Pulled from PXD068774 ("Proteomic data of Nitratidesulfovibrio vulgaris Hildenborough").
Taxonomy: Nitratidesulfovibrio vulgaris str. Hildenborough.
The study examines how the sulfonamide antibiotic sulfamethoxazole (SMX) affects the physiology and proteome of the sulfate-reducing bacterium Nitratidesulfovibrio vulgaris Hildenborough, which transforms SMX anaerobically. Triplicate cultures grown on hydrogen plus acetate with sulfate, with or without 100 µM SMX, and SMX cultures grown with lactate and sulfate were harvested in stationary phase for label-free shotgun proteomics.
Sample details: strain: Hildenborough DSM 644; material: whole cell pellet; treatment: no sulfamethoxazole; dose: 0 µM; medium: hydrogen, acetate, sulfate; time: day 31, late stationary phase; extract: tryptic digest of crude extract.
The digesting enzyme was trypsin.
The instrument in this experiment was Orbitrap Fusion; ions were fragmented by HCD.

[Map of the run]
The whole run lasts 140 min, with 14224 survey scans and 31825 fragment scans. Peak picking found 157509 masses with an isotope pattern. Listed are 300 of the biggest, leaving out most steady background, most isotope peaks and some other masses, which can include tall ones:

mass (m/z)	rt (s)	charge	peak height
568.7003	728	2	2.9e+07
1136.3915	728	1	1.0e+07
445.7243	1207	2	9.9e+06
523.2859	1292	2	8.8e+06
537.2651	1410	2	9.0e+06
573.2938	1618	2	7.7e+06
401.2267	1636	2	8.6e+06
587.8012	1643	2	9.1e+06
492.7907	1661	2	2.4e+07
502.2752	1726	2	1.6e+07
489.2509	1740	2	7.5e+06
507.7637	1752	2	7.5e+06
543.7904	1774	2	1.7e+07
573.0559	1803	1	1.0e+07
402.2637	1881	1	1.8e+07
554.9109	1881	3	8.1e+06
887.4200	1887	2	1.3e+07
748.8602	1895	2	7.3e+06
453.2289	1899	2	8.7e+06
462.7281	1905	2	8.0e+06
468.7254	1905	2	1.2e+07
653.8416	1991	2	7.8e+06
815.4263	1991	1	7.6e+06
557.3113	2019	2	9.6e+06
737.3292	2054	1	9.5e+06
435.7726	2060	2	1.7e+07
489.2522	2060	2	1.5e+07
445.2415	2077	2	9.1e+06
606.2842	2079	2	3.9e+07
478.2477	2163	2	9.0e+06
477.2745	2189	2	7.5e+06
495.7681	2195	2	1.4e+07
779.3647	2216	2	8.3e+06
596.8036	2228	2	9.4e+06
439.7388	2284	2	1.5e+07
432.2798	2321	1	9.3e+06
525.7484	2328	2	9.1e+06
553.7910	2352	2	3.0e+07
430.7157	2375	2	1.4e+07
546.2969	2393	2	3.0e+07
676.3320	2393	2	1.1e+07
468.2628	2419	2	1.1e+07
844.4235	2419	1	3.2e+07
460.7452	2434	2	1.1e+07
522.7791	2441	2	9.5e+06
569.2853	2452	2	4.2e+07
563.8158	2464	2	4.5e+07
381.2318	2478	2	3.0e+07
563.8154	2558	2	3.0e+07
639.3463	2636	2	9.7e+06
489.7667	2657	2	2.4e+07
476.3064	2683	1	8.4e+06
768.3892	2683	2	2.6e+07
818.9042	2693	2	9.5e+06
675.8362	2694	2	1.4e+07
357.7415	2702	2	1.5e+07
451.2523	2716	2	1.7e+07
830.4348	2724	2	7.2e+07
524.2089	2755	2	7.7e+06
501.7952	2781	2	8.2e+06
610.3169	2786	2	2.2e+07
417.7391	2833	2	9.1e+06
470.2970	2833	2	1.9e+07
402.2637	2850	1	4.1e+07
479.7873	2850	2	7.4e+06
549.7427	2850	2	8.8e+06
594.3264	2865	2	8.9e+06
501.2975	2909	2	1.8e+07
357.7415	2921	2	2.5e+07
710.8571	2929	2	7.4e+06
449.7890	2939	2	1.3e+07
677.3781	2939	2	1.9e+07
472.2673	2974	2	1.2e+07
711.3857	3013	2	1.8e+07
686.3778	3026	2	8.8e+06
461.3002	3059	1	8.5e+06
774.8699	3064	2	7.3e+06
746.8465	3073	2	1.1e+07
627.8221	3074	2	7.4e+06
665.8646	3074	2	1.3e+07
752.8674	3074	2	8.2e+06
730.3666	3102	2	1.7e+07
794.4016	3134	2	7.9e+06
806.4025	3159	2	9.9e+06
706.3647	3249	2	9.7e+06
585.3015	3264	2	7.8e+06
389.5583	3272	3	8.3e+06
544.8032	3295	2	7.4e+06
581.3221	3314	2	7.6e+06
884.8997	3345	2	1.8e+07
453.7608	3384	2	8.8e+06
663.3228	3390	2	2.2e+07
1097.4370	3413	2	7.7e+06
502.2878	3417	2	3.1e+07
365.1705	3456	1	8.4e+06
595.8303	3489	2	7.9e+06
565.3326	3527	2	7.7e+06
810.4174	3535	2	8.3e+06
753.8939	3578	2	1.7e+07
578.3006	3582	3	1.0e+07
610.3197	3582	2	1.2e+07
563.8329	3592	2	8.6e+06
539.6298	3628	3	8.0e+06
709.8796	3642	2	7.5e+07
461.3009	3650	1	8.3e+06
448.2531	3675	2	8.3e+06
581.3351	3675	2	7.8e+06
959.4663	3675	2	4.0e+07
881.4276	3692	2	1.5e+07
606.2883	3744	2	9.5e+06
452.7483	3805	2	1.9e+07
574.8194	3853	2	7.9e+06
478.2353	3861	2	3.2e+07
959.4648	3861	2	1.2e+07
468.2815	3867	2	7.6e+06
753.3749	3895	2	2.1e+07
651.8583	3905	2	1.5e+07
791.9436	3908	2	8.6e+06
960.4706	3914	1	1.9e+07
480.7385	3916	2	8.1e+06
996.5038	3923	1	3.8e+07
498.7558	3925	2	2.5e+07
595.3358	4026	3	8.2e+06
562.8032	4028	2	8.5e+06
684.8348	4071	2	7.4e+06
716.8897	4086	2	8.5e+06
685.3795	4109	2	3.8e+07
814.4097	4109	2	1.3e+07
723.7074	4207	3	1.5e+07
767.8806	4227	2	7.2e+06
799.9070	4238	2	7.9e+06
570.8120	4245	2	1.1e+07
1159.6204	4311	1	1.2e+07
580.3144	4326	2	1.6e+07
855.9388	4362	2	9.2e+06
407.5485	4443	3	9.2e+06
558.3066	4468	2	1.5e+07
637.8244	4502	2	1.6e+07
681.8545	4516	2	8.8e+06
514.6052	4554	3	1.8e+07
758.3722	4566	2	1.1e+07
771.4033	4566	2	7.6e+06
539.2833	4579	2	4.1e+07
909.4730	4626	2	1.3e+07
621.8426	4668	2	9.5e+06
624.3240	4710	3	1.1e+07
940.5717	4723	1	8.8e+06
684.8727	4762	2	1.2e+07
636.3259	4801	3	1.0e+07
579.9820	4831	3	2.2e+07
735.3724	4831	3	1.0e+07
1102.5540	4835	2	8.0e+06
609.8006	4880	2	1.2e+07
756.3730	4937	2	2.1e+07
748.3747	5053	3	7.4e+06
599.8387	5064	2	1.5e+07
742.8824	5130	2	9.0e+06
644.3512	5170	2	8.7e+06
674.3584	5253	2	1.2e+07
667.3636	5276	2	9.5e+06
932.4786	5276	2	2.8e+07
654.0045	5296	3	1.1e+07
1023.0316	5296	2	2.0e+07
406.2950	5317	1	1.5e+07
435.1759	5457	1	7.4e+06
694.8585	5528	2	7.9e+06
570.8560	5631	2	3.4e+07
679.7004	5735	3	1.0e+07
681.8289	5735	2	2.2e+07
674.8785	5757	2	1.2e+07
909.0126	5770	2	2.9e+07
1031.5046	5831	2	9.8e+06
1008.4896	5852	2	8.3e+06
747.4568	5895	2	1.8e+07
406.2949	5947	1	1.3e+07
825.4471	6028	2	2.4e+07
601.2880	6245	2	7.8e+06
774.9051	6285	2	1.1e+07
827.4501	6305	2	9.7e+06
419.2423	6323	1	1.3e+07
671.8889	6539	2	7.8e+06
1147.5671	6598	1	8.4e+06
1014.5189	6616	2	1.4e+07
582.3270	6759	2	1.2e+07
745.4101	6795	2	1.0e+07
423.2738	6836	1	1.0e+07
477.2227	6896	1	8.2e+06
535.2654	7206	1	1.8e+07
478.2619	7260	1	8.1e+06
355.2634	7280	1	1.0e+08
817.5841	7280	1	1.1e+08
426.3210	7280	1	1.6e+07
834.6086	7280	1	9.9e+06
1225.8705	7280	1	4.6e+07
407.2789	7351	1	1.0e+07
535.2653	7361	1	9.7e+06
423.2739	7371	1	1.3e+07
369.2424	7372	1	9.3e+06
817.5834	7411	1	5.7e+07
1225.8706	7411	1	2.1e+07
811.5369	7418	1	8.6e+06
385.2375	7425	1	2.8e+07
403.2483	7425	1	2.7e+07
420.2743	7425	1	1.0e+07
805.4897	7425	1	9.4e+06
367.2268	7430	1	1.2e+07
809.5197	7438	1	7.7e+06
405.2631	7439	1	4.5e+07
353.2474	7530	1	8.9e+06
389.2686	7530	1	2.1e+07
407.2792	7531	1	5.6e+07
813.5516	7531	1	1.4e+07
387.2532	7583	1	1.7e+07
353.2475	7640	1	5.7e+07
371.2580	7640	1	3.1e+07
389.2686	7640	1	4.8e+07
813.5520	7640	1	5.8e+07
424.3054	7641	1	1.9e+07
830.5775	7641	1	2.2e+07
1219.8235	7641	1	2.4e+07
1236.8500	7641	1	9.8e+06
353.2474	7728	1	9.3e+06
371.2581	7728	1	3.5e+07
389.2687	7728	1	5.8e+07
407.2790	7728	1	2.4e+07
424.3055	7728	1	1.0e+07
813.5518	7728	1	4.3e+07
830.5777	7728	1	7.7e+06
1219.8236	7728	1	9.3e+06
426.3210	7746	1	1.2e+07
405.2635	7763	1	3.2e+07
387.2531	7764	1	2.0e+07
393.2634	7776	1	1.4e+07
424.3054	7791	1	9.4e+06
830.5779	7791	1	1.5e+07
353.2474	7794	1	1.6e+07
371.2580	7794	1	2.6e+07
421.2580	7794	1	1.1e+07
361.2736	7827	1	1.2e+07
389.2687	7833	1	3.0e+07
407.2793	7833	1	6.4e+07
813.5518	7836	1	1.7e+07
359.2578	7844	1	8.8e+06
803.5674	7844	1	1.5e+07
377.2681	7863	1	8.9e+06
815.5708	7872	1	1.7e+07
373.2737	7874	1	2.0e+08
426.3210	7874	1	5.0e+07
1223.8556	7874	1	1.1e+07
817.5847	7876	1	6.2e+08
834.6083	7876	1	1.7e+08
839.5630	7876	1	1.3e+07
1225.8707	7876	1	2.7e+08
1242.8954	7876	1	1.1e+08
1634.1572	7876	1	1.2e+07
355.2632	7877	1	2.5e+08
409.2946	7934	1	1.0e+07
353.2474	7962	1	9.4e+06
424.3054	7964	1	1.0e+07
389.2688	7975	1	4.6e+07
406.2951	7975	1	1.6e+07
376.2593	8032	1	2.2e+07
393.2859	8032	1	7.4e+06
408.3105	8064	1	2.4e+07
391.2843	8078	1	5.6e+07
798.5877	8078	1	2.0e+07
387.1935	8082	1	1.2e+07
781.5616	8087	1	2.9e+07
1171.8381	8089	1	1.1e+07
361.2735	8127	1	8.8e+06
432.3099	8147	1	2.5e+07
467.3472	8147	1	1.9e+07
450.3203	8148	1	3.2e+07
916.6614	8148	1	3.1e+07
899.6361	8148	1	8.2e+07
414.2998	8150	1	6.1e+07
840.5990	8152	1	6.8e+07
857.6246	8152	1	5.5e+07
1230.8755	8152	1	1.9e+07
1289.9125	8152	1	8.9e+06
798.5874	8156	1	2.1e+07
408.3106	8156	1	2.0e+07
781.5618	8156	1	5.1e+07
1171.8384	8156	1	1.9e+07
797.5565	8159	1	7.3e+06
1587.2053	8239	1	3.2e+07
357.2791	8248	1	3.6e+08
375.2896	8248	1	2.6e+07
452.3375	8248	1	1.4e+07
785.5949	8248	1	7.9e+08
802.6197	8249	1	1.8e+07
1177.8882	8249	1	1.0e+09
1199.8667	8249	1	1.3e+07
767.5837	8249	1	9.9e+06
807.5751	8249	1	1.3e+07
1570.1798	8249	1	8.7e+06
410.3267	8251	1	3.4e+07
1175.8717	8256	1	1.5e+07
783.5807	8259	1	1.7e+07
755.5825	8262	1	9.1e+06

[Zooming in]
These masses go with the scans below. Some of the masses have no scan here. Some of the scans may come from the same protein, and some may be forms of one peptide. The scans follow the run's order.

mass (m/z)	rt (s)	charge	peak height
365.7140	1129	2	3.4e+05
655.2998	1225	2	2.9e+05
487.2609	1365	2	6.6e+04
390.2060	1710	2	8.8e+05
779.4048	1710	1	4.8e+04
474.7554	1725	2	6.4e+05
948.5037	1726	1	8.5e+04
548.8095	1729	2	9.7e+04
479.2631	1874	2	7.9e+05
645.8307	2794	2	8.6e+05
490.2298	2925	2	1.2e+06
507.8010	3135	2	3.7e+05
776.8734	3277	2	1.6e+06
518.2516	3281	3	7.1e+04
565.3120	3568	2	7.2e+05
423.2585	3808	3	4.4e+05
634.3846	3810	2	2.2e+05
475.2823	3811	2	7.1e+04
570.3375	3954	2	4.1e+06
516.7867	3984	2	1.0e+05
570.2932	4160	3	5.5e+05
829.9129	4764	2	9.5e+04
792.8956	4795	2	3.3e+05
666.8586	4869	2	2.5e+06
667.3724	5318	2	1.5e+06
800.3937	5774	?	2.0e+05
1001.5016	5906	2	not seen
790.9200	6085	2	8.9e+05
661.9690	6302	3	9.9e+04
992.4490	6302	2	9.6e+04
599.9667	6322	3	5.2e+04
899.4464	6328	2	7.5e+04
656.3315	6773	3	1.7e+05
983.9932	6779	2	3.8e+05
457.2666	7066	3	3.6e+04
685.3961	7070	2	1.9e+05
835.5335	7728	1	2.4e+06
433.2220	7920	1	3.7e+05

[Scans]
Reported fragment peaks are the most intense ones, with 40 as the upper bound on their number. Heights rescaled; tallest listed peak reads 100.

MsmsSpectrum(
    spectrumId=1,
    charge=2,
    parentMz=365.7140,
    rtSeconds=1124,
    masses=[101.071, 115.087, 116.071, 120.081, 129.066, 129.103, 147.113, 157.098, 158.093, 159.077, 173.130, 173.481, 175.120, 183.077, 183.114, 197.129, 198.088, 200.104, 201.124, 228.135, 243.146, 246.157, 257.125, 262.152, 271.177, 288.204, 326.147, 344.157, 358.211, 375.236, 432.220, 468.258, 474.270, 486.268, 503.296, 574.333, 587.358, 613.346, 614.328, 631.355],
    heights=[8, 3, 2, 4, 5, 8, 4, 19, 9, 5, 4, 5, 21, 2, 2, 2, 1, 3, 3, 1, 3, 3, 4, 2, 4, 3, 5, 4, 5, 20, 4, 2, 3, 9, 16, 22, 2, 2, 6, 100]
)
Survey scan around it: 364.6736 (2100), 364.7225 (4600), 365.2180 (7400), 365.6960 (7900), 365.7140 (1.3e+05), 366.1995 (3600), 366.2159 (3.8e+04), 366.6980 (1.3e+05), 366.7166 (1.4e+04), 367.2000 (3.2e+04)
Plausible peptides:
1. VGAQSIR, 0.95
Peak labels: 101.071 = imm(Q), 129.066 = GA internal, 129.103 = a2, 157.098 = b2, 158.093 = y1-NH3, 173.130 = SI-CO internal, 175.120 = y1, 183.114 = SI-H2O internal, 200.104 = AQ internal, 201.124 = SI internal, 228.135 = b3, 243.146 = y4-H2O^2+, 257.125 = GAQ internal, 271.177 = y2-NH3, 288.204 = y2, 344.157 = GAQS internal, 358.211 = y3-NH3, 375.236 = y3, 486.268 = y4-NH3, 503.296 = y4, 574.333 = y5, 613.346 = y6-H2O, 614.328 = y6-NH3, 631.355 = y6

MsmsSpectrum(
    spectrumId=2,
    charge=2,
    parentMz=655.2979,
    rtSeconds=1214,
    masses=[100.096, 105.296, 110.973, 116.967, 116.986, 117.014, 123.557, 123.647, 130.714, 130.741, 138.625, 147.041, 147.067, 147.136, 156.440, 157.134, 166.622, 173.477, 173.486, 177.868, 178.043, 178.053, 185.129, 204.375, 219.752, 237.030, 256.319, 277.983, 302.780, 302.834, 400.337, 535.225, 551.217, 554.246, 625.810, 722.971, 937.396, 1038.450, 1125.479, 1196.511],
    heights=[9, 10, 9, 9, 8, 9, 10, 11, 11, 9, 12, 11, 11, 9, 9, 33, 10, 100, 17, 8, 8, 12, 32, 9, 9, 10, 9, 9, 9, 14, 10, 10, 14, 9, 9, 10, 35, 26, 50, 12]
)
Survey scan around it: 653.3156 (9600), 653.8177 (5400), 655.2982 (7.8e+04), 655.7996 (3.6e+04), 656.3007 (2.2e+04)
Plausible peptides:
1. LASTGDTIC[+57.0215]DEK, 0.90
Peak labels: 157.134 = a2, 185.129 = b2, 551.217 = y4, 554.246 = y10-H2O^2+, 937.396 = y8, 1038.450 = y9, 1125.479 = y10, 1196.511 = y11

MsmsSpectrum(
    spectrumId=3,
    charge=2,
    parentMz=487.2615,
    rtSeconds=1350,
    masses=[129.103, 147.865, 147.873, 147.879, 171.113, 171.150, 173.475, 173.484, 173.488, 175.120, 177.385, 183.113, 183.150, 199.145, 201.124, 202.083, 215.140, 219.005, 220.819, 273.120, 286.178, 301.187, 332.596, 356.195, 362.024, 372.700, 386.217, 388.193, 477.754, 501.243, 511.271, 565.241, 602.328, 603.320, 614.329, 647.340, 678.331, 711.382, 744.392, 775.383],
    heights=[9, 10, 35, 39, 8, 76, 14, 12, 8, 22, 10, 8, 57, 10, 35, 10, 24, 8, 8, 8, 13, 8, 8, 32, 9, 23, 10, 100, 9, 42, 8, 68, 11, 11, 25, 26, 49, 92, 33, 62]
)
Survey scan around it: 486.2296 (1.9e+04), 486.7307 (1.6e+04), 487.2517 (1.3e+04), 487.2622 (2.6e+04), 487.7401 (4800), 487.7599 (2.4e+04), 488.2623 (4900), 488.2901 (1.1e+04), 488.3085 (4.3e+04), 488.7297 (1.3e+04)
Plausible peptides:
1. VVPIDM[+15.9949]QR, 0.95
Peak labels: 171.150 = a2, 175.120 = y1, 199.145 = b2, 356.195 = y6-CH4SO^2+, 386.217 = y3-CH4SO, 388.193 = y6^2+, 501.243 = y4-CH4SO, 565.241 = y4, 614.329 = y5-CH4SO, 678.331 = y5, 711.382 = y6-CH4SO, 775.383 = y6

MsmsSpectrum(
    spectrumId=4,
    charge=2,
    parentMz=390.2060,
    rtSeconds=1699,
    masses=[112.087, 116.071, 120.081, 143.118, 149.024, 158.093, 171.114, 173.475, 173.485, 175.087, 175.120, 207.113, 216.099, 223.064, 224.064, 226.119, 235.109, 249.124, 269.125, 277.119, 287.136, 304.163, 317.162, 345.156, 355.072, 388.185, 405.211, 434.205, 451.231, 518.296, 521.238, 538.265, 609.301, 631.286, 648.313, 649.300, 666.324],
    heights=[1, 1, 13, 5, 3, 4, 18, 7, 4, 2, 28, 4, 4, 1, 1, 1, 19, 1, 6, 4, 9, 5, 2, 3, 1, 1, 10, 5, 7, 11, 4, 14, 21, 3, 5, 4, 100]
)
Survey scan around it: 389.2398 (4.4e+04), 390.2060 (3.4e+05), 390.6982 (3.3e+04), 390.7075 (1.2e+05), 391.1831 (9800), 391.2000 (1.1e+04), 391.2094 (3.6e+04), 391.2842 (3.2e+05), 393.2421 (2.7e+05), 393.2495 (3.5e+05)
Plausible peptides:
1. IGASFER, 0.99
Peak labels: 112.087 = imm(R-NH3), 120.081 = imm(F), 143.118 = a2, 158.093 = y1-NH3, 171.114 = b2, 175.120 = y1, 207.113 = SF-CO internal, 216.099 = GAS internal, 235.109 = SF internal, 249.124 = FE-CO internal, 277.119 = FE internal, 287.136 = y2-NH3, 304.163 = y2, 434.205 = y3-NH3, 451.231 = y3, 521.238 = y4-NH3, 538.265 = y4, 609.301 = y5, 648.313 = y6-H2O, 649.300 = y6-NH3, 666.324 = y6

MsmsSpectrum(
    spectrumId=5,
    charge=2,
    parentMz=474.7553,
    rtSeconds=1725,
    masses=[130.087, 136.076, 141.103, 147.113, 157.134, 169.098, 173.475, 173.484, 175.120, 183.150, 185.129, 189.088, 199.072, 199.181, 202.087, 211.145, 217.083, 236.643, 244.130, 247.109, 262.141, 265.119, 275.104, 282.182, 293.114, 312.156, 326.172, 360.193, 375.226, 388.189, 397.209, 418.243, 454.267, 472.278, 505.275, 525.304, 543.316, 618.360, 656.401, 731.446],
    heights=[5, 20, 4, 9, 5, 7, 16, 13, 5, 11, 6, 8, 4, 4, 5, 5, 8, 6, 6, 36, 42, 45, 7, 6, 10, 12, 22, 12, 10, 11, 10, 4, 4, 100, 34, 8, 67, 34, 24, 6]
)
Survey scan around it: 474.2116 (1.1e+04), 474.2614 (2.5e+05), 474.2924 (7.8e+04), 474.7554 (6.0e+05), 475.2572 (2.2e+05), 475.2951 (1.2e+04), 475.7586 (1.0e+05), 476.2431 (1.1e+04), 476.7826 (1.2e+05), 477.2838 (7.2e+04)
Plausible peptides:
1. EYIAPIDK, 0.99
Peak labels: 130.087 = y1-NH3, 136.076 = imm(Y), 141.103 = AP-CO internal, 147.113 = y1, 157.134 = IA-CO internal, 169.098 = AP internal, 183.150 = PI-CO internal, 185.129 = IA internal, 211.145 = PI internal, 236.643 = y4^2+, 244.130 = y2-H2O, 262.141 = y2, 265.119 = a2, 275.104 = b2-H2O, 282.182 = IAP internal, 293.114 = b2, 326.172 = PID internal, 375.226 = y3, 388.189 = b3-H2O, 397.209 = APID internal, 454.267 = y4-H2O, 472.278 = y4, 525.304 = y5-H2O, 543.316 = y5, 656.401 = y6

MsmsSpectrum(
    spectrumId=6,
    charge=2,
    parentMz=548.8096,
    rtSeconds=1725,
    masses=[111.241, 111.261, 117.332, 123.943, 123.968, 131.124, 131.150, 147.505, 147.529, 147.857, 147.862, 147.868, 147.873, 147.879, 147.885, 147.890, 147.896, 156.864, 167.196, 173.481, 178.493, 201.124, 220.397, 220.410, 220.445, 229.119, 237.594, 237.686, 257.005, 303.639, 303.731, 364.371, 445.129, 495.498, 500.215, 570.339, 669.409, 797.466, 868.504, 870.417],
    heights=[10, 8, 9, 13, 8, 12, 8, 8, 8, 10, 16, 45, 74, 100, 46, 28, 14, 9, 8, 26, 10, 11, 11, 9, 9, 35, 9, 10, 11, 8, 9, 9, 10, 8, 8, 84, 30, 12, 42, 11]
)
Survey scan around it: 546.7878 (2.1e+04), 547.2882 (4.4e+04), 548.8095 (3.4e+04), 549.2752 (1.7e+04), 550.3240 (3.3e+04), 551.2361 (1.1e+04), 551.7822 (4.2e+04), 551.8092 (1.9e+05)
Plausible peptides:
1. VEAQVPLGQR, 0.90
Peak labels: 201.124 = a2, 229.119 = b2, 570.339 = y5, 669.409 = y6, 797.466 = y7, 868.504 = y8

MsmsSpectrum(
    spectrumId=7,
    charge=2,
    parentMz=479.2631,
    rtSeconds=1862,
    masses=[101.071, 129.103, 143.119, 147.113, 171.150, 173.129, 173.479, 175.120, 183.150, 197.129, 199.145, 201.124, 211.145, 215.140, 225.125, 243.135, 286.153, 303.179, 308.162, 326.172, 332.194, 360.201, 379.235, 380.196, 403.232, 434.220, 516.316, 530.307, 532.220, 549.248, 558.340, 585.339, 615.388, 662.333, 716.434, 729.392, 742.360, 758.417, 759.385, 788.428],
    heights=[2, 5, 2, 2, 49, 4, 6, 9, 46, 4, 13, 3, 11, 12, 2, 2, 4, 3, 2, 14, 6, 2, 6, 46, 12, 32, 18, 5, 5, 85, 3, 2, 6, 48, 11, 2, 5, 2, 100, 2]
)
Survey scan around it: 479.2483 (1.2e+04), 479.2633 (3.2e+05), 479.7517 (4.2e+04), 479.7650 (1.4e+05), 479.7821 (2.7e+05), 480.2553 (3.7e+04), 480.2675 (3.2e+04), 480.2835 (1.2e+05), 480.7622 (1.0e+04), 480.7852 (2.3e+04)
Relative to scan 3, this peptide measures about 16.00 Da lighter. Recurring here: scan 3's b2 and y1. Shifted by that mass, divided by the ion's charge: that scan's y4 to 549.248, y5 to 662.333, y6 to 759.385, y6^2+ to 380.196.
Plausible peptides:
1. VVPIDMQR, 0.99
Peak labels: 101.071 = imm(Q), 171.150 = a2, 175.120 = y1, 183.150 = PI-CO internal, 197.129 = VP internal, 199.145 = b2, 211.145 = PI internal, 286.153 = y2-NH3, 303.179 = y2, 326.172 = PID internal, 380.196 = y6^2+, 434.220 = y3, 532.220 = y4-NH3, 549.248 = y4, 662.333 = y5, 742.360 = y6-NH3, 759.385 = y6
Another precursor seems to contribute: ELTVIAGQK (2+), giving 147.113 = y1, 243.135 = b2, 332.194 = y3, 403.232 = y4, 516.316 = y5, 615.388 = y6, 716.434 = y7

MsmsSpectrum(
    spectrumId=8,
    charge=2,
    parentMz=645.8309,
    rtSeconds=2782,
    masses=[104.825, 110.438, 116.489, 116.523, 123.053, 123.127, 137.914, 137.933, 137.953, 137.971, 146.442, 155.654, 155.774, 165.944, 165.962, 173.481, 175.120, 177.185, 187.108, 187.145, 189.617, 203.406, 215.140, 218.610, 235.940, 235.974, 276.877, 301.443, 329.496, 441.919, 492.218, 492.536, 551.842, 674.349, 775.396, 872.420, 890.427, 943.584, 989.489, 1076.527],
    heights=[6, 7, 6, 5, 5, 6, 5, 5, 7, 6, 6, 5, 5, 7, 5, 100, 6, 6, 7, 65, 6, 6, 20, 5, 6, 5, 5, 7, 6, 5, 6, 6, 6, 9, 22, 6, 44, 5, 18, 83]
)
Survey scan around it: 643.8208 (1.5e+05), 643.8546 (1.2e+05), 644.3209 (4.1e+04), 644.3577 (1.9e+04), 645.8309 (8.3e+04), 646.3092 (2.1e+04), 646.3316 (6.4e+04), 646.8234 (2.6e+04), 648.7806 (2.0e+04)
Plausible peptides:
1. TLSVDTAEDLAR, 0.99
Peak labels: 175.120 = y1, 187.108 = SV internal, 187.145 = a2, 215.140 = b2, 674.349 = y6, 775.396 = y7, 872.420 = y8-H2O, 890.427 = y8, 989.489 = y9, 1076.527 = y10

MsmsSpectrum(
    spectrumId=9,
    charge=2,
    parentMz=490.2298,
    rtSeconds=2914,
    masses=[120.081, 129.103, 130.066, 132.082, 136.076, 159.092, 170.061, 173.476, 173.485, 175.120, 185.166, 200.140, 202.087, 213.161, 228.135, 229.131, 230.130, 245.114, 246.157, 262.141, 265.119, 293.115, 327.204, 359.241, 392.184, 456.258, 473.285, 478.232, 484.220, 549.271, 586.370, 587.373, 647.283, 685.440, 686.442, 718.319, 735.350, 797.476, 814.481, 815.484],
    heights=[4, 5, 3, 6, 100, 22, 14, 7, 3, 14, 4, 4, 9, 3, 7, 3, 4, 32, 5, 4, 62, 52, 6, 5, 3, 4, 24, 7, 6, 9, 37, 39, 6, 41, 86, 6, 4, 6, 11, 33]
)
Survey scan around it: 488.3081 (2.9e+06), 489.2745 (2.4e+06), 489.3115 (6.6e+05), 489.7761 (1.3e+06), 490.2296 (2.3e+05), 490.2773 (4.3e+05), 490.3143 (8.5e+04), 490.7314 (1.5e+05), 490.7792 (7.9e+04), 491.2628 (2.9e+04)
Plausible peptides: unidentified
Seems to contain ions of: YEVINLAR (2+), giving 175.120 = y1, 246.157 = y2, 293.115 = b2, 359.241 = y3, 392.184 = b3, 473.285 = y4, 586.370 = y5, 685.440 = y6, 814.481 = y7

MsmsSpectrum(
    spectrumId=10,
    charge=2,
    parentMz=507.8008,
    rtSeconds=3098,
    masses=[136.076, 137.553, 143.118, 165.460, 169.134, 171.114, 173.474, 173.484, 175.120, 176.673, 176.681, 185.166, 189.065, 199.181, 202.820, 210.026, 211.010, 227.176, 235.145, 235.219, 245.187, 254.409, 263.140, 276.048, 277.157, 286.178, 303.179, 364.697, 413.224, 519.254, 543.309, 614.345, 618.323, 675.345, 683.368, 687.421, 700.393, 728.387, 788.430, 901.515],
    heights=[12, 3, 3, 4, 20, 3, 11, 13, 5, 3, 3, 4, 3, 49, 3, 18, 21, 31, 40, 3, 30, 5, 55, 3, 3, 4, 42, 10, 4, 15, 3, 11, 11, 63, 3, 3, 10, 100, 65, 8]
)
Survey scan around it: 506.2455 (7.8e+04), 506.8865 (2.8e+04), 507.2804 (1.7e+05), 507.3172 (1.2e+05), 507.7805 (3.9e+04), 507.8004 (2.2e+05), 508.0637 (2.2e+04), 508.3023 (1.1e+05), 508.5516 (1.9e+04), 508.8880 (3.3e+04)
Plausible peptides:
1. LLLGVTDQR, 0.99
Peak labels: 143.118 = LG-CO internal, 171.114 = LG internal, 175.120 = y1, 199.181 = a2, 227.176 = b2, 303.179 = y2, 519.254 = y4, 618.323 = y5, 675.345 = y6, 788.430 = y7, 901.515 = y8
Another precursor seems to contribute: RPAFAANPVA (2+), giving 286.178 = y3, 543.309 = b5, 614.345 = b6, 728.387 = b7

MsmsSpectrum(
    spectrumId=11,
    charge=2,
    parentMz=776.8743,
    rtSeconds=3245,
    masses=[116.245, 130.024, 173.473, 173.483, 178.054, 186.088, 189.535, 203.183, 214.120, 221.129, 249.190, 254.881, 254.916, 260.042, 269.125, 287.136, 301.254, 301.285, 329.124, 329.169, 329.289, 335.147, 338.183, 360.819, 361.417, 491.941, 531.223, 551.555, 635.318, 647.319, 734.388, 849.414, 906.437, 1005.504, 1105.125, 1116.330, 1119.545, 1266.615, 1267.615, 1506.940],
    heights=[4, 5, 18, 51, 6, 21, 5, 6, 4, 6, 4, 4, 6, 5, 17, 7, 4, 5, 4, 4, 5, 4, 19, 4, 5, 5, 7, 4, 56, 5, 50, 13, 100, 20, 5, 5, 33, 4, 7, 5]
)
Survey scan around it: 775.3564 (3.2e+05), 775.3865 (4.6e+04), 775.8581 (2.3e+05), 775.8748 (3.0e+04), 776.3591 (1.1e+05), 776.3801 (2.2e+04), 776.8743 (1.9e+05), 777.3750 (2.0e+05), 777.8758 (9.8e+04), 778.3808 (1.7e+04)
Plausible peptides:
1. GQTFNVGDVPAEYR, 0.99
Peak labels: 186.088 = b2, 214.120 = NV internal, 269.125 = b3-H2O, 287.136 = b3, 338.183 = y2, 531.223 = b5-NH3, 635.318 = y5, 647.319 = b6, 734.388 = y6, 849.414 = y7, 906.437 = y8, 1005.504 = y9, 1119.545 = y10, 1266.615 = y11

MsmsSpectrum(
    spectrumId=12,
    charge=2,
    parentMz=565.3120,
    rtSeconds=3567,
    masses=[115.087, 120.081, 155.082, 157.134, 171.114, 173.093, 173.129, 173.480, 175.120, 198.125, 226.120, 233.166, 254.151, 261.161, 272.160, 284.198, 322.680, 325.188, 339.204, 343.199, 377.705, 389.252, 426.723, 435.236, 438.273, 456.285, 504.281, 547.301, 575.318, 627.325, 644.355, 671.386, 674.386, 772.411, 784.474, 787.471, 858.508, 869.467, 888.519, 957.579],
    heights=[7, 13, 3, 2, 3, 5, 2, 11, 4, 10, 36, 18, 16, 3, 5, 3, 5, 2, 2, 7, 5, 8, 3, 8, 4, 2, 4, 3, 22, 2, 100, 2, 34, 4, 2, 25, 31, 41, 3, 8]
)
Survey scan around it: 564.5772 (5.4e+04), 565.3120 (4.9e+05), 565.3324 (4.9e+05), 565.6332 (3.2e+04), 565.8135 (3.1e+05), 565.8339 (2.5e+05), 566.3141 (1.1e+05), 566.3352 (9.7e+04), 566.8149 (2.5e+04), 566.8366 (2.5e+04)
Plausible peptides:
1. FLPQPGAFPR, 0.99
Peak labels: 120.081 = imm(F), 155.082 = PG internal, 175.120 = y1, 198.125 = PQ-CO internal, 226.120 = PQ internal, 233.166 = a2, 261.161 = b2, 322.680 = y6^2+, 339.204 = LPQ internal, 426.723 = y8-NH3^2+, 435.236 = y8^2+, 547.301 = y5, 627.325 = y6-NH3, 644.355 = y6, 772.411 = y7, 869.467 = y8
Another precursor seems to contribute: ATVALVADTLR (2+), giving 173.093 = b2, 272.160 = b3, 343.199 = b4, 389.252 = y3, 456.285 = b5, 504.281 = y4, 575.318 = y5, 674.386 = y6, 787.471 = y7, 858.508 = y8, 957.579 = y9

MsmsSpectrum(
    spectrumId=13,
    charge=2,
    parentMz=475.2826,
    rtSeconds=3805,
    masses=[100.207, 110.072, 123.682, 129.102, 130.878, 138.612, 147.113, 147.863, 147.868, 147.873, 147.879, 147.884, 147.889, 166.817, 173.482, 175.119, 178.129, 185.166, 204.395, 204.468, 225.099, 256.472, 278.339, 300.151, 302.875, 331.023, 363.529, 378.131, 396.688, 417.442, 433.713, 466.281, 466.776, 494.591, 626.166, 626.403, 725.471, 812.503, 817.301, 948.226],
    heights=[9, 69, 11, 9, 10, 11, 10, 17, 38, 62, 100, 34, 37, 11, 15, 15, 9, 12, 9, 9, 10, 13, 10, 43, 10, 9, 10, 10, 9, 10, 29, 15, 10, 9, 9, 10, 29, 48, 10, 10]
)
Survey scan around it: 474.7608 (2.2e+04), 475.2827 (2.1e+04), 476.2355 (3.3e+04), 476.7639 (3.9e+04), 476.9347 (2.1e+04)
Plausible peptides:
1. HSVAGLPIR, 0.55
2. HSGLPVALR, 0.40
More than one peptide fits the precursor and some of the fragments.
Peak labels under the best match: 110.072 = imm(H), 175.119 = y1, 225.099 = b2, 466.281 = p-H2O^2+, 466.776 = p-NH3^2+, 626.403 = y6, 725.471 = y7, 812.503 = y8

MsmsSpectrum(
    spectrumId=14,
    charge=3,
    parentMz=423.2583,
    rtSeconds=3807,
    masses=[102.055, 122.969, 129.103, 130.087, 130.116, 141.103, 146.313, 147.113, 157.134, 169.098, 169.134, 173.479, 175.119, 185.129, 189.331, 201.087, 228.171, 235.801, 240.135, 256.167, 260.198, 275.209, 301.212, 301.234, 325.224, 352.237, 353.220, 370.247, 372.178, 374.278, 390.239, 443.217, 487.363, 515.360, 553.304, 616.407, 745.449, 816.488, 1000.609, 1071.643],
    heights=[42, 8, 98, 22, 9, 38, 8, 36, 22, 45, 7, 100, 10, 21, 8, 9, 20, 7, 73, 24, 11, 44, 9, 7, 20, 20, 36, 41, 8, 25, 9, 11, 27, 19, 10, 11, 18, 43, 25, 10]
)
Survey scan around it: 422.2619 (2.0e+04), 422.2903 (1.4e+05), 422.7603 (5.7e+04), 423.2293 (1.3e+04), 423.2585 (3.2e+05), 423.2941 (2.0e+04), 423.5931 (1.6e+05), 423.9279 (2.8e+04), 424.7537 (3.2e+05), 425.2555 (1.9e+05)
Plausible peptides:
1. VPAALAEELVKK, 0.99
Peak labels: 102.055 = imm(E), 129.103 = y1-H2O, 130.087 = y1-NH3, 147.113 = y1, 169.134 = a2, 240.135 = PAA internal, 256.167 = AAL internal, 275.209 = y2, 353.220 = PAAL internal, 372.178 = EEL internal, 374.278 = y3, 390.239 = y11^3+, 443.217 = LAEE internal, 487.363 = y4, 553.304 = PAALAE internal, 616.407 = y5, 745.449 = y6, 816.488 = y7, 1000.609 = y9, 1071.643 = y10

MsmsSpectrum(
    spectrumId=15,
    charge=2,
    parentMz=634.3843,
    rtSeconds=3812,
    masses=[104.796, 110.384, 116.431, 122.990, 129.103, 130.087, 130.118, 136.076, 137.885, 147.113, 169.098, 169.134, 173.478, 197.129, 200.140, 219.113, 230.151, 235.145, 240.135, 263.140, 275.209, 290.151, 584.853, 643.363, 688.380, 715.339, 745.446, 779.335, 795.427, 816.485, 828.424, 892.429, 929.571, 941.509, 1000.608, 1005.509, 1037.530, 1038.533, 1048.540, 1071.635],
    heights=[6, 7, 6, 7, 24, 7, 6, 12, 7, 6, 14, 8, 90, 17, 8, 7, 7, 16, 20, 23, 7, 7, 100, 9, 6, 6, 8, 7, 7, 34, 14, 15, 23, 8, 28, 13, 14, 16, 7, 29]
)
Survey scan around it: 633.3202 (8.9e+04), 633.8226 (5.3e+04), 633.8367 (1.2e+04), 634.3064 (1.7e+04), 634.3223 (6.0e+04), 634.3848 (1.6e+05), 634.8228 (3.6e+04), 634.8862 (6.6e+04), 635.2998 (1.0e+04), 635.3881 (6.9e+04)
The same neutral mass as scan 14, at another charge and at about the same time. Shared peaks include that scan's y1, y2, y6, y7 and y9.
Plausible peptides:
1. VPAALAEELVKK, 0.99
Peak labels: 129.103 = y1-H2O, 130.087 = y1-NH3, 147.113 = y1, 169.098 = PA internal, 169.134 = a2, 197.129 = b2, 240.135 = PAA internal, 275.209 = y2, 584.853 = y11^2+, 745.446 = y6, 816.485 = y7, 929.571 = y8, 1000.608 = y9

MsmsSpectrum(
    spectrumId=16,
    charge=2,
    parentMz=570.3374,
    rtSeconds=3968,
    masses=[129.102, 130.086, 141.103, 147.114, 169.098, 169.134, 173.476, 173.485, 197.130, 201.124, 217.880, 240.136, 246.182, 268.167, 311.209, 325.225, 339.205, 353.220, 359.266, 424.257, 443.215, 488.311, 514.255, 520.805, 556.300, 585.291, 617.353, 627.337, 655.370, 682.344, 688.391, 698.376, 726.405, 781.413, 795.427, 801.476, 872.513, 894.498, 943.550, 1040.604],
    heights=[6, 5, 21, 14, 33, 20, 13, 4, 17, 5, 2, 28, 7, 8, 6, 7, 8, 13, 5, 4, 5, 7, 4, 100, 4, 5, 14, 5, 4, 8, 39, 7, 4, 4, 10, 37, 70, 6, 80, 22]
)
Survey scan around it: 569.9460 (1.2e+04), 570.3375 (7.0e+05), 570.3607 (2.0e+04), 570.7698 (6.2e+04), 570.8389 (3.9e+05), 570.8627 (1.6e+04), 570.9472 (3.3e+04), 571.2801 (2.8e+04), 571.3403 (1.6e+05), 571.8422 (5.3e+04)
Relative to scan 14, the neutral mass is about 128.09 Da lighter. Shared peaks include scan 14's y1. Shifted by that mass: that scan's y3 to 246.182 (y2 here), y4 to 359.266 (y3 here), y5 to 488.311 (y4 here), y6 to 617.353 (y5 here), y7 to 688.391 (y6 here).
Plausible peptides:
1. VPAALAEELVK, 0.99
Peak labels: 129.102 = y1-H2O, 130.086 = y1-NH3, 141.103 = PA-CO internal, 147.114 = y1, 169.098 = PA internal, 169.134 = a2, 197.130 = b2, 240.136 = PAA internal, 246.182 = y2, 268.167 = b3, 311.209 = a4, 339.205 = b4, 353.220 = PAAL internal, 359.266 = y3, 424.257 = PAALA internal, 443.215 = LAEE internal, 488.311 = y4, 520.805 = y10^2+, 617.353 = y5, 688.391 = y6, 781.413 = b8, 801.476 = y7, 872.513 = y8, 894.498 = b9, 943.550 = y9, 1040.604 = y10

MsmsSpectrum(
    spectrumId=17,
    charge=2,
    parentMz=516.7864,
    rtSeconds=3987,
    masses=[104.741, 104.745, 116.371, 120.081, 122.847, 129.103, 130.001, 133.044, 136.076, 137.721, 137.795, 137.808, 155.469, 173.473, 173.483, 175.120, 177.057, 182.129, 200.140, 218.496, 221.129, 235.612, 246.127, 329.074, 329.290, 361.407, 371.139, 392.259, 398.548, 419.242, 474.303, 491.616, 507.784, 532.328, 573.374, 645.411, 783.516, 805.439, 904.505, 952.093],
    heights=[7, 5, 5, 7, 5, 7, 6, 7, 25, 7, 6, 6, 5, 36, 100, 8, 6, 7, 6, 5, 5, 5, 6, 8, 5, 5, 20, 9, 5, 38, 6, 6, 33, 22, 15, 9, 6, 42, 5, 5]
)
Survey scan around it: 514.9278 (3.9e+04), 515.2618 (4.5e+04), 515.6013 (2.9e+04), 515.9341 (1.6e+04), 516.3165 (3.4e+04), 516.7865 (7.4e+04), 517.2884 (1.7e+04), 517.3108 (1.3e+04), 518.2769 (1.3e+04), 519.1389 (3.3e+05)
Plausible peptides:
1. QVC[+57.0215]IIPFR, 0.99
Peak labels: 120.081 = imm(F), 133.044 = imm(C(cam)), 175.120 = y1, 200.140 = a2, 371.139 = b3-NH3, 419.242 = y3, 507.784 = p-H2O^2+, 532.328 = y4, 645.411 = y5, 805.439 = y6, 904.505 = y7

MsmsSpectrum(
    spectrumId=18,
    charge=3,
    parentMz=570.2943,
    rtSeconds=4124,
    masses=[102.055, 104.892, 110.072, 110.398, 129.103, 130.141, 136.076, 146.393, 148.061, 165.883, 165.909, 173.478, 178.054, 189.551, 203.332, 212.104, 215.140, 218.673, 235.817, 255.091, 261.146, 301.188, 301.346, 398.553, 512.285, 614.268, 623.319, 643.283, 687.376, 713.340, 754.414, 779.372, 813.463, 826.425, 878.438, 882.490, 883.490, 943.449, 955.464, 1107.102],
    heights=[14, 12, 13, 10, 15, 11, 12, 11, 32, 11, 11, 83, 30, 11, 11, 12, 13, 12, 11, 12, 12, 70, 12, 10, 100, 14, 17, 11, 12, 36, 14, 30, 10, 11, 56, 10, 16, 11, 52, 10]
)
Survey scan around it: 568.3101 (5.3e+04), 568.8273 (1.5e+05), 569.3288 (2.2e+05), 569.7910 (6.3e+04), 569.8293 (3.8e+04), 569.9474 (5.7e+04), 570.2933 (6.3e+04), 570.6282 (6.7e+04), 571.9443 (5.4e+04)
Plausible peptides:
1. GQYGHAVIEIEPNPGK, 0.90
Peak labels: 102.055 = imm(E), 110.072 = imm(H), 129.103 = y1-H2O, 136.076 = imm(Y), 301.188 = y3, 512.285 = y5, 614.268 = b6, 623.319 = y6-H2O, 713.340 = b7, 754.414 = y7, 826.425 = b8, 955.464 = b9

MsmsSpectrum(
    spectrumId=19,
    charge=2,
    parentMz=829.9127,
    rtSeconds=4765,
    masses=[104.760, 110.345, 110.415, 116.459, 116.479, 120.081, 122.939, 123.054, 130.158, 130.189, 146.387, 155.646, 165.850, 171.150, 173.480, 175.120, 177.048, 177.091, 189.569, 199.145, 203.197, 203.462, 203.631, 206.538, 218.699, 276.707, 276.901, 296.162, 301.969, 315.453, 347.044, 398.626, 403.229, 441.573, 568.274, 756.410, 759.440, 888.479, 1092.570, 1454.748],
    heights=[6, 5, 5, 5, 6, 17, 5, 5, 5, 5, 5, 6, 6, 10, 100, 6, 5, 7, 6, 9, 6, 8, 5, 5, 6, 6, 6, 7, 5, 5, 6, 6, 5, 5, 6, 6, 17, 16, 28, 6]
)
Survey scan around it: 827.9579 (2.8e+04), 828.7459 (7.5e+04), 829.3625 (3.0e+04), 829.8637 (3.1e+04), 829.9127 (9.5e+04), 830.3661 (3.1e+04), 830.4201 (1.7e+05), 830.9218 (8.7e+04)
Plausible peptides:
1. VVVDFNNDALYFSR, 0.60
Peak labels: 120.081 = imm(F), 171.150 = a2, 175.120 = y1, 199.145 = b2, 756.410 = y6

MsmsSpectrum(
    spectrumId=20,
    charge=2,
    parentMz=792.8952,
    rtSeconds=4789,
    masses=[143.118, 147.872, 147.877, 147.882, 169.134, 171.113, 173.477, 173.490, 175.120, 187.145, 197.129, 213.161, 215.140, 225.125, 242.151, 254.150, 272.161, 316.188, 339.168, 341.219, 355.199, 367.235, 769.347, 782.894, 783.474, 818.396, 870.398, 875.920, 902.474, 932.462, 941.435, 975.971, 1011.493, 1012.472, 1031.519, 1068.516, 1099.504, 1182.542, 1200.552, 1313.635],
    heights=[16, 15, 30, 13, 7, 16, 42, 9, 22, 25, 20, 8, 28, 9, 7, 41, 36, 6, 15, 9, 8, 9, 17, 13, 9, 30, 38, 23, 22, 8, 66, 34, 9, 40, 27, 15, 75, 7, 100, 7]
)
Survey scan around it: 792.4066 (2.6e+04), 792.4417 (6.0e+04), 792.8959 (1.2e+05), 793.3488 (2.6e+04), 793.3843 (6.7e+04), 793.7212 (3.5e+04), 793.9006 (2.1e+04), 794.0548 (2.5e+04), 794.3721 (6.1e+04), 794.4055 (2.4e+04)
Plausible peptides:
1. GITITSAATTC[+57.0215]FWR, 0.99
Peak labels: 143.118 = a2, 171.113 = b2, 175.120 = y1, 187.145 = IT-CO internal, 197.129 = IT-H2O internal, 215.140 = IT internal, 254.150 = b3-H2O, 272.161 = b3, 316.188 = TIT internal, 367.235 = b4-H2O, 769.347 = y5, 870.398 = y6, 941.435 = y7, 1012.472 = y8, 1099.504 = y9, 1182.542 = y10-H2O, 1200.552 = y10, 1313.635 = y11

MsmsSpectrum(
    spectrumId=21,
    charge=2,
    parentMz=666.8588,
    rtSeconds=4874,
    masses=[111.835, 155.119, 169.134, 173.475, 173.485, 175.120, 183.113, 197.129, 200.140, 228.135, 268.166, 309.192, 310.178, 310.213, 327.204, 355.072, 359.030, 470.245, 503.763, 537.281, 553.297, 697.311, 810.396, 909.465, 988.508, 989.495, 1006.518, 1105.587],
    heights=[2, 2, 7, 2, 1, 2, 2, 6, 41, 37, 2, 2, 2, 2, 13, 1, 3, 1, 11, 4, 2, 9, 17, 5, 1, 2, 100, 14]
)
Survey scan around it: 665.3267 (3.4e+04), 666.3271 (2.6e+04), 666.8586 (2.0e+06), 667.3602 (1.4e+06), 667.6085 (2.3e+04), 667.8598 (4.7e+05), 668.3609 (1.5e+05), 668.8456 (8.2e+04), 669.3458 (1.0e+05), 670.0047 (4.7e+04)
Plausible peptides:
1. NIVPVLC[+57.0215]GSAFR, 0.99
Peak labels: 169.134 = VP-CO internal, 175.120 = y1, 197.129 = VP internal, 200.140 = a2, 228.135 = b2, 309.192 = b3-H2O, 310.178 = b3-NH3, 310.213 = IVP internal, 327.204 = b3, 470.245 = PVLC[+57.0215] internal, 503.763 = y9^2+, 537.281 = y5, 553.297 = y10^2+, 697.311 = y6, 810.396 = y7, 909.465 = y8, 988.508 = y9-H2O, 989.495 = y9-NH3, 1006.518 = y9, 1105.587 = y10

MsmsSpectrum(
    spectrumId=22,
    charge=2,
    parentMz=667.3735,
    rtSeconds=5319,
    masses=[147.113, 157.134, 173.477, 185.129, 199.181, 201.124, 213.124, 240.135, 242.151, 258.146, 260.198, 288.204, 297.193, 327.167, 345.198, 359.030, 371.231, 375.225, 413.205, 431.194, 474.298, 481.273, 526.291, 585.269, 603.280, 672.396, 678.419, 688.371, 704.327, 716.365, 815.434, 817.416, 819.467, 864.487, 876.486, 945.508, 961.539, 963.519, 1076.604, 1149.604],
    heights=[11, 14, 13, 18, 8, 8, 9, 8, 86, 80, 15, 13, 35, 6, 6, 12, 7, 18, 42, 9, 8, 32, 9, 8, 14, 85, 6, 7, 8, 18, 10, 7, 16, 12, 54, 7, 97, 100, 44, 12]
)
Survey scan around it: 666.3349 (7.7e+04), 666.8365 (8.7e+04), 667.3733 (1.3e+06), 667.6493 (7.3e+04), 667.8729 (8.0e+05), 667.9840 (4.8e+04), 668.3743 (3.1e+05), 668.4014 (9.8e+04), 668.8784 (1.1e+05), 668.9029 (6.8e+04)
Plausible peptides:
1. SGILSGFPTVDIK, 0.99
Peak labels: 147.113 = y1, 201.124 = LS internal, 240.135 = b3-H2O, 258.146 = b3, 260.198 = y2, 371.231 = b4, 375.225 = y3, 413.205 = PTVD internal, 474.298 = y4, 526.291 = PTVDI internal, 672.396 = y6, 819.467 = y7, 876.486 = y8, 945.508 = y9-H2O, 963.519 = y9, 1076.604 = y10
Another precursor seems to contribute: LAGMPGEFTAIVK (2+), giving 185.129 = b2, 242.151 = b3, 678.419 = y6, 864.487 = y8, 961.539 = y9, 1149.604 = y11

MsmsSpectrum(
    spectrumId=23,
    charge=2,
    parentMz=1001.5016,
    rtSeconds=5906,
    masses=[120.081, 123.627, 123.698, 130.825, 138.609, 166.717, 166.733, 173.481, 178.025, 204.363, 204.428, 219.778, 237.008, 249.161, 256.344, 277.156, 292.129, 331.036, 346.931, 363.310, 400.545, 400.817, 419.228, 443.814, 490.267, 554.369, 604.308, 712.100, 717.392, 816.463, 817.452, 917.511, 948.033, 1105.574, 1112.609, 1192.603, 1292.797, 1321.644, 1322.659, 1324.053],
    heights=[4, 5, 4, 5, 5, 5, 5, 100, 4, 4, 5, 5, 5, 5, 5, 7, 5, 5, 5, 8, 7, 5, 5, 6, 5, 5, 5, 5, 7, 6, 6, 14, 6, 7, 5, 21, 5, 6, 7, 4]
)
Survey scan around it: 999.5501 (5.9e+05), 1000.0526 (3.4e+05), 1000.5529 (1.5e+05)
Plausible peptides:
1. IYSGFIESGMTVLNANTGK, 0.99
Peak labels: 120.081 = imm(F), 249.161 = a2, 277.156 = b2, 292.129 = SGF internal, 419.228 = y4, 490.267 = y5, 604.308 = y6, 717.392 = y7, 816.463 = y8, 917.511 = y9, 1105.574 = y11, 1192.603 = y12, 1321.644 = y13

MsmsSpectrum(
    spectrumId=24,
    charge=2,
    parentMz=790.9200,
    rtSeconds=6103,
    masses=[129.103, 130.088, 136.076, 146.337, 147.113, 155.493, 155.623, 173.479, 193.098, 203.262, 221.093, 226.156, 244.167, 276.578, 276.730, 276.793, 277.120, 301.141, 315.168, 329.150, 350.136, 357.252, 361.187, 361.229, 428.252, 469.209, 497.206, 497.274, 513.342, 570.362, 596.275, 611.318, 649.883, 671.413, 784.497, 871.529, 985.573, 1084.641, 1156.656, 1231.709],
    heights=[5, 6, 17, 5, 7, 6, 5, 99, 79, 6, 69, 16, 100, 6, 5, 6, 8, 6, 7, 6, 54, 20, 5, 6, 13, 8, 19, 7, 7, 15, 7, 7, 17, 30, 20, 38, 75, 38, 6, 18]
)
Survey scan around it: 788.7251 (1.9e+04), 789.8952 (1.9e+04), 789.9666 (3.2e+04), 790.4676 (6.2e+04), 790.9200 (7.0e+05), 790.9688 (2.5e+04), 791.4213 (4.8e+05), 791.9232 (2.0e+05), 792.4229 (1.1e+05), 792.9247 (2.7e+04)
Plausible peptides:
1. GYEFVNSITGGVIPK, 0.99
Peak labels: 129.103 = y1-H2O, 130.088 = y1-NH3, 136.076 = imm(Y), 147.113 = y1, 193.098 = a2, 221.093 = b2, 226.156 = y2-H2O, 244.167 = y2, 277.120 = EF internal, 315.168 = NSI internal, 350.136 = b3, 357.252 = y3, 361.187 = FVN internal, 469.209 = a4, 497.206 = b4, 513.342 = y5, 570.362 = y6, 596.275 = b5, 671.413 = y7, 784.497 = y8, 871.529 = y9, 985.573 = y10, 1084.641 = y11, 1231.709 = y12

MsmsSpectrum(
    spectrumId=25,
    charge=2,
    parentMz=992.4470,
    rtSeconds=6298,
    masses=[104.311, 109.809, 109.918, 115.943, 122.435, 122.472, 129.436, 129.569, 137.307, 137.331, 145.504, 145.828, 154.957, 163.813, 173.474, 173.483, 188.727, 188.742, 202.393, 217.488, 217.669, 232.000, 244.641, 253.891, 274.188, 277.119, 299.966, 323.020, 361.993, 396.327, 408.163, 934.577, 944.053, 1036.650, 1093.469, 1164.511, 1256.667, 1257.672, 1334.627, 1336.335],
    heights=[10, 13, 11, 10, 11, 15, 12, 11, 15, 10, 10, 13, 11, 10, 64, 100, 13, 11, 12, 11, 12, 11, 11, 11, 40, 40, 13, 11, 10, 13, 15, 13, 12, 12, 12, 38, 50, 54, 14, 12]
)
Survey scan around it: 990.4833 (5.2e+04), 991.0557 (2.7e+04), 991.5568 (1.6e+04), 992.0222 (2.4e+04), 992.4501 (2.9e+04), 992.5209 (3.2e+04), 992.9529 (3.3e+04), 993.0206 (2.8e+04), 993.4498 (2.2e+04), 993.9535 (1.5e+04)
Plausible peptides:
1. FEMIEAVAEEDEALMEK, 0.90
Peak labels: 277.119 = b2, 408.163 = b3, 1093.469 = y9, 1164.511 = y10, 1334.627 = y12

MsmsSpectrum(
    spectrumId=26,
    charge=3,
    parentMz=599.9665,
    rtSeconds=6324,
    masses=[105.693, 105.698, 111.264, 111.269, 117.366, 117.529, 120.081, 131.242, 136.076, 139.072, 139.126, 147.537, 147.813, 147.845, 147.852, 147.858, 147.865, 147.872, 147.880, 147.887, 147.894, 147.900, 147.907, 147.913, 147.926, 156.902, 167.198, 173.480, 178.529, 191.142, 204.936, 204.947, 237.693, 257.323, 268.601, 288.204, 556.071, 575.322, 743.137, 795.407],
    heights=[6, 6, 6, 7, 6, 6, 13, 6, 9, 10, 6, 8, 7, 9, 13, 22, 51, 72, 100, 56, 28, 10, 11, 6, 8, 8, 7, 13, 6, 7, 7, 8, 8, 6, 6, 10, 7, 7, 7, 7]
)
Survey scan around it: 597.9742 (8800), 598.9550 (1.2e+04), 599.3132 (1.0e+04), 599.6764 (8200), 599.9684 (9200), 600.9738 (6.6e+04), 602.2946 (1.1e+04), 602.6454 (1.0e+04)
Plausible peptides:
1. AQVPLSEMFGYATDLR, 0.60
Peak labels: 120.081 = imm(F), 136.076 = imm(Y), 288.204 = y2, 575.322 = y5, 795.407 = y7

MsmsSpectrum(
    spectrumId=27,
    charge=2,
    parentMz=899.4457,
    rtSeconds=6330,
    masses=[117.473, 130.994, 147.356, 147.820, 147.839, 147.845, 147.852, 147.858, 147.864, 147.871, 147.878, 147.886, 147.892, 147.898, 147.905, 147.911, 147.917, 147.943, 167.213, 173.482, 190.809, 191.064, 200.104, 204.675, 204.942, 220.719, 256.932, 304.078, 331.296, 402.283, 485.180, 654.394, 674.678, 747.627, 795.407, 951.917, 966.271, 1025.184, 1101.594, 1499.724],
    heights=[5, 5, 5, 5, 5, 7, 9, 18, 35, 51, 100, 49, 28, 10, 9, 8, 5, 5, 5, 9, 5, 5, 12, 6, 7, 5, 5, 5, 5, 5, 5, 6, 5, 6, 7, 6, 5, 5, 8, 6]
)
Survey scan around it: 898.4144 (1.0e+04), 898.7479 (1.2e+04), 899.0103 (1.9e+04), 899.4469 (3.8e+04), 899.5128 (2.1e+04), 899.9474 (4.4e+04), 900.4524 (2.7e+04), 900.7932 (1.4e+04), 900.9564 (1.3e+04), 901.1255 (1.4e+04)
Plausible peptides:
1. AQVPLSEMFGYATDLR, 0.60
Peak labels: 200.104 = b2, 795.407 = y7, 1499.724 = y13

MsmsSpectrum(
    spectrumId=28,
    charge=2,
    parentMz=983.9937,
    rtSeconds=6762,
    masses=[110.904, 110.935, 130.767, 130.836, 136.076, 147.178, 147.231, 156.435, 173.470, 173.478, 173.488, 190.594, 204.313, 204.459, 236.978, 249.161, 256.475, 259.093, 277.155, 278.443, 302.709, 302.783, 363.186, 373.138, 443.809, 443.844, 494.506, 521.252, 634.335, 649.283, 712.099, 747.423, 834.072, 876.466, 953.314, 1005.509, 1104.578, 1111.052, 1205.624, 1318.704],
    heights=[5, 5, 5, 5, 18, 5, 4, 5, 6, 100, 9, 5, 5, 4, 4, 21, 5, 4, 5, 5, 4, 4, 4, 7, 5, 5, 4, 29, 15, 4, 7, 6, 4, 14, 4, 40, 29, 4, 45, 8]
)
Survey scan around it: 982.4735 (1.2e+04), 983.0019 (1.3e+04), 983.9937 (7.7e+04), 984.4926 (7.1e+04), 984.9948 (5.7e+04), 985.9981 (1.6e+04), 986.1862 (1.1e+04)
Plausible peptides:
1. YLGGEELTVEEIISC[+57.0215]VR, 0.99
Peak labels: 136.076 = imm(Y), 249.161 = a2, 259.093 = EE internal, 277.155 = b2, 373.138 = GGEE internal, 521.252 = y4, 634.335 = y5, 649.283 = b6, 747.423 = y6, 876.466 = y7, 1005.509 = y8, 1104.578 = y9, 1205.624 = y10, 1318.704 = y11

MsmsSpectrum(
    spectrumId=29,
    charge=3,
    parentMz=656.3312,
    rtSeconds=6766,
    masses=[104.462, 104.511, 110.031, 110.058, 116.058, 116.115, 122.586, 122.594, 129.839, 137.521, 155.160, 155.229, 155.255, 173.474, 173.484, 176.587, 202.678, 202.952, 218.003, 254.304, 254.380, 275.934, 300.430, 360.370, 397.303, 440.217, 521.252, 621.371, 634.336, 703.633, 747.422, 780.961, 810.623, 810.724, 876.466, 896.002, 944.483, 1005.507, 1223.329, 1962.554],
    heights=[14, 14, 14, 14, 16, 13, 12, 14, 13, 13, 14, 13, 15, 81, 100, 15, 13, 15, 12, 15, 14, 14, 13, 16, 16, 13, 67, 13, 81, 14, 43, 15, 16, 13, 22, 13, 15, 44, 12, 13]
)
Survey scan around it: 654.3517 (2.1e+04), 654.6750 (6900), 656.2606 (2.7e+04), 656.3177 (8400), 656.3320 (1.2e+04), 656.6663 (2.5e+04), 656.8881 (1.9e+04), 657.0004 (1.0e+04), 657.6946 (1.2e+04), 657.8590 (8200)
The same neutral mass as scan 28, at another charge and at about the same time. Shared peaks include scan 28's y4, y5, y6, y7 and y8.
Plausible peptides:
1. YLGGEELTVEEIISC[+57.0215]VR, 0.90
Peak labels: 521.252 = y4, 634.336 = y5, 747.422 = y6, 876.466 = y7, 944.483 = b9-H2O, 1005.507 = y8

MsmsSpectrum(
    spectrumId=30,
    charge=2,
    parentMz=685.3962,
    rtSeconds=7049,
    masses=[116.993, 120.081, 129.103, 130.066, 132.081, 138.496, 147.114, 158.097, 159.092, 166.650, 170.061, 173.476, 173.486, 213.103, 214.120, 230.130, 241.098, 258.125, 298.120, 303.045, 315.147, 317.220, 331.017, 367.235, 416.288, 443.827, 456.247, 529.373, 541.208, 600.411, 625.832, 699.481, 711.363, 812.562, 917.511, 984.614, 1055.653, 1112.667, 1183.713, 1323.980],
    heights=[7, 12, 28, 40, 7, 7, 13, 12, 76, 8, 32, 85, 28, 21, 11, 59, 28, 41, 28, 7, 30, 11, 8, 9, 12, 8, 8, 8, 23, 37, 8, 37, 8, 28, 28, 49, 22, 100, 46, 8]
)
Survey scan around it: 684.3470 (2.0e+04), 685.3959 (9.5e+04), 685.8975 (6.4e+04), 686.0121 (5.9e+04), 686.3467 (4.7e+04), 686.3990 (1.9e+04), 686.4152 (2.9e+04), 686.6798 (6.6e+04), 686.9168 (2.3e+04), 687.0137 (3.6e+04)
Plausible peptides:
1. WAGAGDIVALVGLK, 0.99
Peak labels: 129.103 = y1-H2O, 147.114 = y1, 159.092 = imm(W), 230.130 = a2, 258.125 = b2, 315.147 = b3, 317.220 = y3, 416.288 = y4, 529.373 = y5, 600.411 = y6, 699.481 = y7, 812.562 = y8, 984.614 = y10, 1055.653 = y11, 1112.667 = y12, 1183.713 = y13

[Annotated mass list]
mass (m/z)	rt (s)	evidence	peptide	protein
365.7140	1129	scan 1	VGAQSIR	fusA
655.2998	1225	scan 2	LASTGDTIC[+57.0215]DEK	fusA
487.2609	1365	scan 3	VVPIDM[+15.9949]QR	fusA
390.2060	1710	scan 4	IGASFER	fusA
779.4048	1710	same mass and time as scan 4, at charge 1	IGASFER	fusA
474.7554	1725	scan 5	EYIAPIDK	fusA
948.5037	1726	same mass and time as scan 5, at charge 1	EYIAPIDK	fusA
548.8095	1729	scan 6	VEAQVPLGQR	Flagellar protein (Q72G18)
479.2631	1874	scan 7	VVPIDMQR	fusA
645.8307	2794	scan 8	TLSVDTAEDLAR	3-deoxy-D-manno-octulosonate cytidylyltransferase (Q72F73)
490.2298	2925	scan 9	unknown	-
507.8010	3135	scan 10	LLLGVTDQR	Flagellar protein (Q72G18)
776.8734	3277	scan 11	GQTFNVGDVPAEYR	fusA
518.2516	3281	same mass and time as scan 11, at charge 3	GQTFNVGDVPAEYR	fusA
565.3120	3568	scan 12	FLPQPGAFPR	Flagellar protein (Q72G18)
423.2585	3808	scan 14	VPAALAEELVKK	fusA
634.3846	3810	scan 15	VPAALAEELVKK	fusA
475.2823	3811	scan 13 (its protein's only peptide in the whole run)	HSVAGLPIR (uncertain)	DafA protein (Q72AW5), if the peptide is right (rests on one peptide)
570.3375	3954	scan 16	VPAALAEELVK	fusA
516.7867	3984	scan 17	QVC[+57.0215]IIPFR	3-deoxy-D-manno-octulosonate cytidylyltransferase (Q72F73)
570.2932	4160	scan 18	GQYGHAVIEIEPNPGK	fusA
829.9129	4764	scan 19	VVVDFNNDALYFSR (uncertain)	3-deoxy-D-manno-octulosonate cytidylyltransferase (Q72F73), if the peptide is right
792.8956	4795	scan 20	GITITSAATTC[+57.0215]FWR	fusA
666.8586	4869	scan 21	NIVPVLC[+57.0215]GSAFR	fusA
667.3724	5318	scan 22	SGILSGFPTVDIK	fusA
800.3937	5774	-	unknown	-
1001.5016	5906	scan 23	IYSGFIESGMTVLNANTGK	fusA
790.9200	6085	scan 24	GYEFVNSITGGVIPK	fusA
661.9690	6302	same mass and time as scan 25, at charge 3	FEMIEAVAEEDEALMEK	fusA
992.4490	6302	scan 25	FEMIEAVAEEDEALMEK	fusA
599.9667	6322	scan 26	AQVPLSEMFGYATDLR (uncertain)	fusA, if the peptide is right
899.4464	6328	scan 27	AQVPLSEMFGYATDLR (uncertain)	fusA, if the peptide is right
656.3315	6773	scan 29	YLGGEELTVEEIISC[+57.0215]VR	fusA
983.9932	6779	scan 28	YLGGEELTVEEIISC[+57.0215]VR	fusA
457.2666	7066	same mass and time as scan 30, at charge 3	WAGAGDIVALVGLK	fusA
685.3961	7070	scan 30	WAGAGDIVALVGLK	fusA
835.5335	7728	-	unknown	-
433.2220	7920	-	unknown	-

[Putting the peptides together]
- Scans 1, 2, 3, 4, 5, 7, 11, 14, 15, 16, 18, 20, 21, 22, 23, 24, 25, 28, 29 and 30: 17 peptides of Elongation factor G (fusA, Q72CI3). These scans cover residues 4-11, 60-73, 140-146, 192-205, 213-246, 253-264, 331-349, 369-394, 505-543, 551-563, 637-643 and 678-689 of its 691 residues. Scans 26 and 27 may belong here too.
- Scans 6, 10 and 12: 3 peptides of Flagellar protein (DVU_0045, Q72G18). These scans cover residues 95-104, 109-118 and 131-139 of its 173 residues.
- Scans 8 and 17: 2 peptides of 3-deoxy-D-manno-octulosonate cytidylyltransferase (DVU_0341, Q72F73). These scans cover residues 180-187 and 229-240 of its 256 residues. Scan 19 may belong here too.